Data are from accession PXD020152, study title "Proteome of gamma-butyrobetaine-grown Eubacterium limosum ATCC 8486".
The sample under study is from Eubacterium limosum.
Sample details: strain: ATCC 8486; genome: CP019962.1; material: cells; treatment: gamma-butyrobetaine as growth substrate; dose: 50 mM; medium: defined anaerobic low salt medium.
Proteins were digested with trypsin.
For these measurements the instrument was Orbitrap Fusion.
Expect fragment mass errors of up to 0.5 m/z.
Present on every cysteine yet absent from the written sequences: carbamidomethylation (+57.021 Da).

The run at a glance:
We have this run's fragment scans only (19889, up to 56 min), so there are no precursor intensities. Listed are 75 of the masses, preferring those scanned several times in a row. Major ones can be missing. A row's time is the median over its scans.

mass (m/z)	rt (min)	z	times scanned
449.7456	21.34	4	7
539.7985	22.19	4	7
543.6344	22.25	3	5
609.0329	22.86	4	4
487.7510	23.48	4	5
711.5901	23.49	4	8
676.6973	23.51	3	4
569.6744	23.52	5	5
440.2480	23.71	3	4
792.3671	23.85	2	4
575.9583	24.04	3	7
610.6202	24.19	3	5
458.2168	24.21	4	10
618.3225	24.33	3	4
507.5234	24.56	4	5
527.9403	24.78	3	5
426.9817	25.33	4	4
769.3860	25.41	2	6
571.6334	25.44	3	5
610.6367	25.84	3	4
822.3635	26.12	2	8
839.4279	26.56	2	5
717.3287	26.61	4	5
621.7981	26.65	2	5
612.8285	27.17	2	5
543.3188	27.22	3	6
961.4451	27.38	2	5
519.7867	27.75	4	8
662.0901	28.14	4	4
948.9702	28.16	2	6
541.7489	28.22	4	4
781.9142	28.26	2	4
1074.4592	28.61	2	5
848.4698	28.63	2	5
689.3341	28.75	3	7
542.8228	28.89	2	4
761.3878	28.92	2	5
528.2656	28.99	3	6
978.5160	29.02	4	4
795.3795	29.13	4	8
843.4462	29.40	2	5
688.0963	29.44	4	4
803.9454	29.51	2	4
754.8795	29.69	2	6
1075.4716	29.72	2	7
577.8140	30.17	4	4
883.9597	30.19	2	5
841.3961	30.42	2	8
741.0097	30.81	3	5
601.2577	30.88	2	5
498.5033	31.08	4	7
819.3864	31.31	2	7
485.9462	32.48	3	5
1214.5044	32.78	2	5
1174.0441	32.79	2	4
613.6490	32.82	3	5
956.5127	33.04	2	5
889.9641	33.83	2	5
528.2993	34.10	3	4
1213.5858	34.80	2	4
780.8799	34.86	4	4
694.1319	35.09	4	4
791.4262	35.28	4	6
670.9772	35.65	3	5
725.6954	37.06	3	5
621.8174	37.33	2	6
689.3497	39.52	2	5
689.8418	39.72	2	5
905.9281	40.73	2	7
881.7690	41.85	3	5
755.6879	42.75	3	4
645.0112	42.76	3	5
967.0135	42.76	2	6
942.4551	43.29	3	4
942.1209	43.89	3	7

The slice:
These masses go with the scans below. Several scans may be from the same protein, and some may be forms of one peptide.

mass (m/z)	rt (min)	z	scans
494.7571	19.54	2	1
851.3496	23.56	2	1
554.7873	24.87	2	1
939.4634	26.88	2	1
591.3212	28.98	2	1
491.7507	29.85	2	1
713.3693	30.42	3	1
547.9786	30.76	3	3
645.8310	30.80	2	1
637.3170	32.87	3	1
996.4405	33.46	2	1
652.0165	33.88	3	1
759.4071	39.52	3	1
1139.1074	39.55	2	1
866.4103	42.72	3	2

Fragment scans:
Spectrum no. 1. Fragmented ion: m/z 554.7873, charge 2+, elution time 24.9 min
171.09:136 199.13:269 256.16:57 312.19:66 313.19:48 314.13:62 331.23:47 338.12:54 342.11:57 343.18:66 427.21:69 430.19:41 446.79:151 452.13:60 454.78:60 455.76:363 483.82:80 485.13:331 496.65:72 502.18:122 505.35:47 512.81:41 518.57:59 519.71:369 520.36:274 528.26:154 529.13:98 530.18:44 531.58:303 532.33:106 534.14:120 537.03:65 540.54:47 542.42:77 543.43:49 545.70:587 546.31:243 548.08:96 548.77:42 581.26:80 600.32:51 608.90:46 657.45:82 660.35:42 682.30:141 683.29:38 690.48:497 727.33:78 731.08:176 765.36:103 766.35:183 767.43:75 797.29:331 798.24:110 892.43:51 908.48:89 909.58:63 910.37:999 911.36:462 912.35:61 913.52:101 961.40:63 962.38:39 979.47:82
Fragment ions:
910.37 y7
545.70 parent-H2O^2
911.36 y7 iso1
455.76 y7^2
797.29 y6
199.13 b2
528.26 b5
446.79 y7-H2O^2
682.30 y5
171.09 a2
798.24 y6 iso1
657.45 b6
581.26 y4
427.21 b4
312.19 b3
452.13 y3
338.12 y2
892.43 y7-H2O
505.35 y8^2
683.29 y5 iso1
Putative peptide: VVLDTENYR [0.99]
Source protein: RNA-binding protein KhpB (khpB, A0A0U2MJF5)

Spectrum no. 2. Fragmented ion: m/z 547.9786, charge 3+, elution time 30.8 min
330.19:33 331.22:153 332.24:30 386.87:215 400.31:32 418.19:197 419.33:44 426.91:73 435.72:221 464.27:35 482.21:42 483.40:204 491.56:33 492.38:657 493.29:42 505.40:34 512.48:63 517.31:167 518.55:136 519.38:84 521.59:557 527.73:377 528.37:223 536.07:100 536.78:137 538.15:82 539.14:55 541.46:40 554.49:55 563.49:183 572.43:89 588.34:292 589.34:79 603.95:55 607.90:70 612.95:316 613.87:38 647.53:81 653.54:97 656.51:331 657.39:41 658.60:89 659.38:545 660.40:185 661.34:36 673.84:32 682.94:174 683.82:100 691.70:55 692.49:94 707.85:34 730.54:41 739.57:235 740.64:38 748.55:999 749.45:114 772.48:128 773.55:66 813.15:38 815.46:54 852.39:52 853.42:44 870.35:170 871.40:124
Fragment ions:
748.55 b17^2
492.38 b11^2
659.38 y7
527.73 b12^2
656.51 b15^2
612.95 b14^2
588.34 y6
739.57 b17-H2O^2
435.72 b10^2
386.87 y8^2
483.40 b11-H2O^2
418.19 y4
660.40 y7 iso1
563.49 b13^2 or y13-H2O^2
682.94 b16-H2O^2
870.35 b10
517.31 y5
331.22 y3
536.78 y12^2
772.48 y8
572.43 y13^2
658.60 y15^2
647.53 b15-H2O^2
589.34 y6 iso1
607.90 y14^2
773.55 y8 iso1
852.39 b10-H2O
419.33 y4 iso1
482.21 b5-NH3
707.85 y16^2
330.19 y7^2
Putative peptide: QVVTAAGDGAIAAVSAIK [0.99]
Source protein: Thioredoxin reductase (trxB_3, A0A6N3BGQ9)

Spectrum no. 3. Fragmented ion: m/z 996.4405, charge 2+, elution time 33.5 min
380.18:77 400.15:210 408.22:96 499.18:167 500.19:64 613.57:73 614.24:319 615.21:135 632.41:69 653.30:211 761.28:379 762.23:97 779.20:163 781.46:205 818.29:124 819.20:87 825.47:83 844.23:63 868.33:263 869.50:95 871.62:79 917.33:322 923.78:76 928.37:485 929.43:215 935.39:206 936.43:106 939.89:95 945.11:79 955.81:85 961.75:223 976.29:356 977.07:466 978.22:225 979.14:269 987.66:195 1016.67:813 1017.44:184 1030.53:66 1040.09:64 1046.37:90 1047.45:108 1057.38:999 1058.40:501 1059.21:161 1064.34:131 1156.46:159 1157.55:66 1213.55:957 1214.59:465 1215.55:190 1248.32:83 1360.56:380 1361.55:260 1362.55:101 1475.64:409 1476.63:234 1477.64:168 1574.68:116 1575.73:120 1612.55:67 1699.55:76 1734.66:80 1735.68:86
Fragment ions:
1057.38 y8
1213.55 y10
1058.40 y8 iso1
928.37 y7
1214.59 y10 iso1
1475.64 y12
1360.56 y11
761.28 b6-H2O
917.33 b8-H2O
614.24 b5-H2O
868.33 y14^2
1361.55 y11 iso1
1476.63 y12 iso1
929.43 y7 iso1
653.30 y5
400.15 b3-H2O
935.39 b8
781.46 y6
987.66 parent-H2O^2
499.18 b4-H2O
779.20 b6
1156.46 y9
1064.34 b9
818.29 b7-H2O
1575.73 y13 iso1
1574.68 y13
1047.45 b9-NH3
936.43 b8 iso1
1046.37 b9-H2O
1735.68 y14 iso1
1734.66 y14
632.41 b5
1157.55 y9 iso1
Putative peptide: EQCVDFGVEFQTEEFK [0.99]
Source protein: Thioredoxin reductase (trxB_3, A0A6N3BGQ9)

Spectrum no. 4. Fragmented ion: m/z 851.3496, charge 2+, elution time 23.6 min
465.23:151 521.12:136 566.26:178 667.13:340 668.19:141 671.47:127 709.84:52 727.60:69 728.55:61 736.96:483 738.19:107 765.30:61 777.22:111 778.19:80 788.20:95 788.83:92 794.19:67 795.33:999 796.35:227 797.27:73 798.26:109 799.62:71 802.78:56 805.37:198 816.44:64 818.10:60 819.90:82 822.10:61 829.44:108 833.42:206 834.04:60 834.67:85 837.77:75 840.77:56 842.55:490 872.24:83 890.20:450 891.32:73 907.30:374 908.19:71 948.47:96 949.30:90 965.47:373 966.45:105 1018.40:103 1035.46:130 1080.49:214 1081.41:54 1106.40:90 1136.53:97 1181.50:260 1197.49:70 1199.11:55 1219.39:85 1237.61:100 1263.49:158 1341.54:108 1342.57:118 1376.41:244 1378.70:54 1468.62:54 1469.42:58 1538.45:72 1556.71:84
Fragment ions:
795.33 y7
842.55 parent-H2O^2
736.96 y13^2
890.20 b8-NH3
907.30 b8
965.47 y9
667.13 y6
1181.50 y11
796.35 y7 iso1
1080.49 y10
566.26 y5
465.23 y4
668.19 y6 iso1
521.12 b4
1035.46 b9
671.47 y12^2
777.22 b7-NH3
1341.54 y12
966.45 y9 iso1
1018.40 b9-NH3
1136.53 b10
948.47 y9-NH3
1219.39 b11-H2O
1538.45 b14-NH3
908.19 b8 iso1
794.19 b7
1469.42 b13 iso1
1081.41 y10 iso1
1468.62 b13
Putative peptide: DNMCTDGIQTTCASK [0.99]
Source protein: Glutamyl-tRNA(Gln) amidotransferase subunit A (gatA, A0AAC9QVC8)

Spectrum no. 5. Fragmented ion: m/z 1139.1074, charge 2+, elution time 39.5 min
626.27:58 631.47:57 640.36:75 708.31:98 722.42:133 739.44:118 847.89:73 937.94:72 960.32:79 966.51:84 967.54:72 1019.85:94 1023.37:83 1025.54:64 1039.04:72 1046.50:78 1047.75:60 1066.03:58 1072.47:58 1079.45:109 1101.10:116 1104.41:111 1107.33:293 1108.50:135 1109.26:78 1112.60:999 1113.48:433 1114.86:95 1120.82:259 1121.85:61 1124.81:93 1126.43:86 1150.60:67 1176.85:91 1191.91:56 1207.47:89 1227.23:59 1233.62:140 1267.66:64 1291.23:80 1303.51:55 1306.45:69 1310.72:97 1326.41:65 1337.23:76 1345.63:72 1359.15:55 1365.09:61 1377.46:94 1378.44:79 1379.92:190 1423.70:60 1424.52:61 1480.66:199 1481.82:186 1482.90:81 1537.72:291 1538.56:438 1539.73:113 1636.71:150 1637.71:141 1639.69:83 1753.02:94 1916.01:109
Fragment ions:
1537.72 y15
1480.66 y14
1481.82 y14 iso1
1636.71 y16
1637.71 y16 iso1
1233.62 y11-H2O
722.42 b7-NH3
739.44 b7
1079.45 y9
1916.01 b19
708.31 y6
1310.72 b14
1753.02 b18
1126.43 b12
966.51 y8
1639.69 b17
640.36 b6
1150.60 y10
1025.54 b11
1424.52 y13 iso1
1423.70 y13
626.27 y11^2
Putative peptide: NLEIAVVGGGDTAIEEAIYLTK as its M+1 isotope [0.99]
Source protein: Thioredoxin reductase (trxB_3, A0A6N3BGQ9)

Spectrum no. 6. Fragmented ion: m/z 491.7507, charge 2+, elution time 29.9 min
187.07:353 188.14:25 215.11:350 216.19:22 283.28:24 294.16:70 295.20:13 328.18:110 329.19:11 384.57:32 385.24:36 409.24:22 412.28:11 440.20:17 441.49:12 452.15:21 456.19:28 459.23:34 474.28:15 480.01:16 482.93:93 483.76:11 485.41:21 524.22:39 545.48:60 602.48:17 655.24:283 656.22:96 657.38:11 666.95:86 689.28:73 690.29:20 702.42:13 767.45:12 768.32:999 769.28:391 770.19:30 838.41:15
Fragment ions:
768.32 y6
769.28 y6 iso1
187.07 a2
215.11 b2
655.24 y5
328.18 b3
656.22 y5 iso1
482.93 parent-H2O^2
689.28 b6
294.16 y2
524.22 y4
459.23 b4
384.57 y6^2
409.24 y3
690.29 b6 iso1
Putative peptide: TLIMDDFK [0.99]
Source protein: Glutamyl-tRNA(Gln) amidotransferase subunit A (gatA, A0AAC9QVC8)

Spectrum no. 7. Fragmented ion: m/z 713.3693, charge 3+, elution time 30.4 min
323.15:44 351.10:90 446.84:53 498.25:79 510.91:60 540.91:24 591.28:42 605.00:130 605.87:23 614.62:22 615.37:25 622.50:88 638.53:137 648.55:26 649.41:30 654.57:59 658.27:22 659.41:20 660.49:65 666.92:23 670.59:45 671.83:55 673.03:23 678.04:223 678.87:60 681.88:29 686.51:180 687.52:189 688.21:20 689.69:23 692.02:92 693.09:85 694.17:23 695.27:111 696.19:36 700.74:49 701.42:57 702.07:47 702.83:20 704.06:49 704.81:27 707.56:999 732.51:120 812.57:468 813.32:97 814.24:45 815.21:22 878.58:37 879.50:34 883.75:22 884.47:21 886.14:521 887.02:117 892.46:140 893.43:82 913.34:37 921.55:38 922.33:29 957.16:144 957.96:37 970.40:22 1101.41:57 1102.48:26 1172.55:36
Fragment ions:
707.56 parent-H2O^3
886.14 y16^2
812.57 y15^2
957.16 y18^2
892.46 y8
638.53 y18^3
605.00 y11^2
732.51 y14^2 or b7
695.27 y13-H2O^2 or y13-NH3^2
813.32 b8-H2O
351.10 b4-NH3
893.43 y8 iso1
498.25 b5-NH3
654.57 y12^2
704.06 y13^2
814.24 b8-H2O iso1
921.55 y17^2
658.27 b6-NH3
Putative peptide: QPAAFCGVVGMKPTYGLVSR [0.99]
Source protein: Glutamyl-tRNA(Gln) amidotransferase subunit A (gatA, A0AAC9QVC8)

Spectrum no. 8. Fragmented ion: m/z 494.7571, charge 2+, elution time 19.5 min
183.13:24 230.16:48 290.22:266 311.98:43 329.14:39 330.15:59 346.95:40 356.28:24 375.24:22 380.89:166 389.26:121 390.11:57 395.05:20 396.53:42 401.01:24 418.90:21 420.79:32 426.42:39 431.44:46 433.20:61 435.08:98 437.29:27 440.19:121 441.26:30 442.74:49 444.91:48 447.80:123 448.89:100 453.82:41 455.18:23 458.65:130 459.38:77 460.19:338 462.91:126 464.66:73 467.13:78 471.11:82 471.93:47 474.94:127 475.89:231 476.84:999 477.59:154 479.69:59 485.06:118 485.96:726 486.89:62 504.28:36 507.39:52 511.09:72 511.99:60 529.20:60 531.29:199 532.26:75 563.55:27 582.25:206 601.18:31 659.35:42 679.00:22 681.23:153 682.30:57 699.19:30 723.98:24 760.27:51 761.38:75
Fragment ions:
485.96 parent-H2O^2
460.19 y4
290.22 y2
582.25 b6-H2O
531.29 y5
380.89 y7^2
440.19 b4-H2O
389.26 y3
532.26 y5 iso1
529.20 b5
659.35 y6
Putative peptide: EVTQAAVDR [0.99]
Source protein: Glutamyl-tRNA(Gln) amidotransferase subunit A (gatA, A0AAC9QVC8)

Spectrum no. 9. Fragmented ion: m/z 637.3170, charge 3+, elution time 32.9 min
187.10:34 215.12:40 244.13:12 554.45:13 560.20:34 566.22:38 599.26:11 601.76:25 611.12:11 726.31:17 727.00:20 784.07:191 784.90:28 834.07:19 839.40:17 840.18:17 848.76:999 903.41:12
Fragment ions:
848.76 y16^2
784.07 y15^2
215.12 b2
566.22 y16^3
187.10 a2
601.76 y12-H2O^2
244.13 y2
Putative peptide: DVEDCAIVLSAIAGHDPK [0.90]
Source protein: Glutamyl-tRNA(Gln) amidotransferase subunit A (gatA, A0AAC9QVC8)

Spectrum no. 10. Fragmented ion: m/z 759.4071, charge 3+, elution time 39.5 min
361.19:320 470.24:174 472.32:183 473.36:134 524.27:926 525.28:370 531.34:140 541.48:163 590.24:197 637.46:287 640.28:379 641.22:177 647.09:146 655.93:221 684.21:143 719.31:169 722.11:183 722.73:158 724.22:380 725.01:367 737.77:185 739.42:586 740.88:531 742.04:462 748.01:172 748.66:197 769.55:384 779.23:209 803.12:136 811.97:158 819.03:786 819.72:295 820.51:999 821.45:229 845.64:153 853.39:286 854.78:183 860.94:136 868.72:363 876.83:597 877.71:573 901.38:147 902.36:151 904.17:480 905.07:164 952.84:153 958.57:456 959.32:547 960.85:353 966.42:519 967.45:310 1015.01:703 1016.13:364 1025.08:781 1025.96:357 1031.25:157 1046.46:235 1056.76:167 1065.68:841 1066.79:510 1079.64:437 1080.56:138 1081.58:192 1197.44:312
Fragment ions:
820.51 b17^2
524.27 y4
1065.68 b21^2
819.03 y16^2
1025.08 y20^2
1015.01 b20^2
876.83 b18^2
739.42 b7
740.88 y14^2
966.42 y8
904.17 y18^2
958.57 b19^2
1079.64 y9
769.55 y15^2
640.28 b6
525.28 y4 iso1
868.72 y17^2
960.85 y19^2
361.19 y3
1197.44 b13
967.45 y8 iso1
637.46 y5
853.39 b9
655.93 b14^2
590.24 b13-H2O^2
1081.58 y21^2
641.22 b6 iso1
470.24 b4
1056.76 b21-H2O^2
647.09 b14-H2O^2
684.21 y12^2
1080.56 y9 iso1
Putative peptide: NLEIAVVGGGDTAIEEAIYLTK [0.99]
Source protein: Thioredoxin reductase (trxB_3, A0A6N3BGQ9)

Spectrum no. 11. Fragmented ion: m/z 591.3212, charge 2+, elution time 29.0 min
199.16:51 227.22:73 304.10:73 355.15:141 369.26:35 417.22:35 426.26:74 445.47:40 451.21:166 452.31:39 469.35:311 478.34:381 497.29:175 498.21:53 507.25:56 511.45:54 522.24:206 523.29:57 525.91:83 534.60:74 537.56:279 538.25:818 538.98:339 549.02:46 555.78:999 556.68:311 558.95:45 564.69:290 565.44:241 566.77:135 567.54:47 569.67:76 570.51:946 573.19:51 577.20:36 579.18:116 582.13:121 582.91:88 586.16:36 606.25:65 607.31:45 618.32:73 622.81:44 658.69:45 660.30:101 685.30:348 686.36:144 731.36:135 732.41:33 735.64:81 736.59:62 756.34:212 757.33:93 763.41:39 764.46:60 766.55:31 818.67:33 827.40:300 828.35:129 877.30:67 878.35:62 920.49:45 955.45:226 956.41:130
Fragment ions:
478.34 y8^2
685.30 y5
827.40 y7
955.45 y8
756.34 y6
522.24 y4
497.29 b5
451.21 y3
686.36 y5 iso1
355.15 b3
731.36 b7
956.41 y8 iso1
828.35 y7 iso1
582.13 parent-H2O^2
660.30 b6
757.33 y6 iso1
525.91 y9-H2O^2
426.26 b4
227.22 b2
304.10 y2
523.29 y4 iso1
498.21 b5 iso1
199.16 a2
452.31 y3 iso1
732.41 b7 iso1
Putative peptide: ILQAAYAFER [0.99]
Source protein: Glutamyl-tRNA(Gln) amidotransferase subunit A (gatA, A0AAC9QVC8)

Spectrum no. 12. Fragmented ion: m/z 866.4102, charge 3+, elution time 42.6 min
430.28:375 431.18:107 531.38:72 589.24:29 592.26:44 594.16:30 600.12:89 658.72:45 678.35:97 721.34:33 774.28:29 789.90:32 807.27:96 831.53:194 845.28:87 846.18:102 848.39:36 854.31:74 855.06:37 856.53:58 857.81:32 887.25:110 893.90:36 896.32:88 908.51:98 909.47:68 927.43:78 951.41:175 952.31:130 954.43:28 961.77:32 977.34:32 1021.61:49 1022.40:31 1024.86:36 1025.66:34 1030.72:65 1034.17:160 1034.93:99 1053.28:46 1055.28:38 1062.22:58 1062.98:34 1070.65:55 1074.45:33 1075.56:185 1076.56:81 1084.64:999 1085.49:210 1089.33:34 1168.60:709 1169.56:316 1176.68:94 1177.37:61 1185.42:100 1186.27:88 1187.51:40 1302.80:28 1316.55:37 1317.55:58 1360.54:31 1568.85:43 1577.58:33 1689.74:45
Fragment ions:
1084.64 b19^2
1168.60 b20-H2O^2
430.28 y3
1075.56 b19-H2O^2
951.41 y15^2 or b17-H2O^2
1034.17 b18^2
431.18 y3 iso1
1185.42 y20^2
908.51 y7
678.35 y5
807.27 y6
1176.68 y20-H2O^2
896.32 b16^2
845.28 b15^2
927.43 b9
531.38 y4
1021.61 y8
1689.74 b15
658.72 b12^2
1316.55 b12
1074.45 b10
Putative peptide: VQGEDAPTEFLEMELTEFTWPK [0.99]
Source protein: Uncharacterized protein (B2M23_15005, A0AAC9W454)

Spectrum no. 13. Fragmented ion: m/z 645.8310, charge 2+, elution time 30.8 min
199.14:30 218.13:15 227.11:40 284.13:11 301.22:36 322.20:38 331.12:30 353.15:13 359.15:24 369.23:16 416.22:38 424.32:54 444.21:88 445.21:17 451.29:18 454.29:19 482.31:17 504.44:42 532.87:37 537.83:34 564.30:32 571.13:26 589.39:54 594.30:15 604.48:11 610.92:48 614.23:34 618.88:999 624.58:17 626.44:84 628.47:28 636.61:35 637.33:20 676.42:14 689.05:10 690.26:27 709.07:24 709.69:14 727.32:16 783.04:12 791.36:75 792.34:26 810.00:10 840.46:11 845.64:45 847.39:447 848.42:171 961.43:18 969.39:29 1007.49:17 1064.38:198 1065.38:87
Fragment ions:
847.39 y7
1064.38 y9
848.42 y7 iso1
444.21 b4
1065.38 y9 iso1
424.32 y7^2
589.39 y10^2
504.44 y8^2
227.11 b2
322.20 y2
416.22 a4
532.87 y9^2
564.30 y4
199.14 a2
969.39 b9
445.21 b4 iso1
727.32 b7
Putative peptide: LLGCPGELEFR [0.99]
Source protein: Thioredoxin reductase (trxB_3, A0A6N3BGQ9)

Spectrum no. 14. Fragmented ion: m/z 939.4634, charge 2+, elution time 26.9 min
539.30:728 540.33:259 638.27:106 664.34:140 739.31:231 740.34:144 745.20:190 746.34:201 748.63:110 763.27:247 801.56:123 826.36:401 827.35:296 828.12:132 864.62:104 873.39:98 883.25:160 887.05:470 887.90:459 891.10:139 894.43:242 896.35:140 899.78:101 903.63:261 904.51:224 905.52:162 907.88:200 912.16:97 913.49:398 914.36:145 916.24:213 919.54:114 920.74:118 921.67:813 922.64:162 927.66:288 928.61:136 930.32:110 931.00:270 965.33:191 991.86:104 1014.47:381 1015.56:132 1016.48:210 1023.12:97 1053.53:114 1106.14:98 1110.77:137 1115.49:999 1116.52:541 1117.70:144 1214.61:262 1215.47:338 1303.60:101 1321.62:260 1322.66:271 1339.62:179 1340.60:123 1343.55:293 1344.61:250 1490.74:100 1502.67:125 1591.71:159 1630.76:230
Fragment ions:
1115.49 y10
539.30 y4
1116.52 y10 iso1
826.36 y7
913.49 y8
1014.47 y9
1343.55 y12
1214.61 y11
1321.62 b13-H2O
540.33 y4 iso1
1344.61 y12 iso1
763.27 b7
739.31 y6
1630.76 b15
746.34 b7-NH3 or y13^2
965.33 b9
1339.62 b13
1591.71 y14
914.36 y8 iso1
740.34 y6 iso1
896.35 y8-NH3
664.34 b6
1015.56 y9 iso1
1502.67 b14
1340.60 b13 iso1
930.32 parent-H2O^2
638.27 y5
1490.74 y13
Putative peptide: TGQTFEVTTSSTVYQTK [0.99]
Source protein: Thioredoxin reductase (trxB_3, A0A6N3BGQ9)

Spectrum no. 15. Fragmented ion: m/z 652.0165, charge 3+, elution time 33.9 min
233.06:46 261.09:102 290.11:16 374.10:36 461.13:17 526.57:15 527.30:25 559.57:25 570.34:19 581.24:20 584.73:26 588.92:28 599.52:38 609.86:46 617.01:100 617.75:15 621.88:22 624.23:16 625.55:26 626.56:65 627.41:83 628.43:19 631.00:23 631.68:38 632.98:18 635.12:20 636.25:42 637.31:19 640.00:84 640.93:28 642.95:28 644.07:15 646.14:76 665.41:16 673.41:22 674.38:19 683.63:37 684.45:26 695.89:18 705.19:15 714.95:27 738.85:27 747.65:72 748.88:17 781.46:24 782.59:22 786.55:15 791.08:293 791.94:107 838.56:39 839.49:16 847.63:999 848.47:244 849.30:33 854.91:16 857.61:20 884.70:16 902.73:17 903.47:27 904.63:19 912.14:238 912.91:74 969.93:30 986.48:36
Fragment ions:
847.63 y15^2
791.08 y14^2
912.14 y16^2
261.09 b2
747.65 y13^2
233.06 a2
683.63 y12^2
374.10 b3
673.41 y6
Putative peptide: MELSQLTVHEINGLIEK [0.99]
Source protein: Glutamyl-tRNA(Gln) amidotransferase subunit A (gatA, A0AAC9QVC8)

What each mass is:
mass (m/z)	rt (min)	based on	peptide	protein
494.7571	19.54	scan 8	EVTQAAVDR	gatA
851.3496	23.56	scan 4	DNMCTDGIQTTCASK	gatA
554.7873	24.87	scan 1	VVLDTENYR	khpB
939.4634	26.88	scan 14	TGQTFEVTTSSTVYQTK	Thioredoxin reductase (A0A6N3BGQ9)
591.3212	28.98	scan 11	ILQAAYAFER	gatA
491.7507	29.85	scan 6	TLIMDDFK	gatA
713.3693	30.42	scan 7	QPAAFCGVVGMKPTYGLVSR	gatA
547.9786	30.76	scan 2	QVVTAAGDGAIAAVSAIK	Thioredoxin reductase (A0A6N3BGQ9)
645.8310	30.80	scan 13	LLGCPGELEFR	Thioredoxin reductase (A0A6N3BGQ9)
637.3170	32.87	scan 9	DVEDCAIVLSAIAGHDPK	gatA
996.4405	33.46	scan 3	EQCVDFGVEFQTEEFK	Thioredoxin reductase (A0A6N3BGQ9)
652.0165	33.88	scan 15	MELSQLTVHEINGLIEK	gatA
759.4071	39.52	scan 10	NLEIAVVGGGDTAIEEAIYLTK	Thioredoxin reductase (A0A6N3BGQ9)
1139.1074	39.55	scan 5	NLEIAVVGGGDTAIEEAIYLTK as its M+1 isotope	Thioredoxin reductase (A0A6N3BGQ9)
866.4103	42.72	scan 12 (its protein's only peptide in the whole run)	VQGEDAPTEFLEMELTEFTWPK	Uncharacterized protein (A0AAC9W454) (rests on one peptide)

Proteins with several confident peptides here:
- Scans 2, 3, 5, 10, 13 and 14: 5 peptides of Thioredoxin reductase (trxB_3, A0A6N3BGQ9). These scans cover residues 67-82, 87-103, 115-125, 142-163 and 282-299 of its 310 residues.
- Scans 4, 6, 7, 8, 9, 11 and 15: 7 peptides of Glutamyl-tRNA(Gln) amidotransferase subunit A (gatA, A0AAC9QVC8). These scans cover residues 1-17, 24-32, 80-94, 181-200, 219-236, 383-390 and 466-475 of its 487 residues.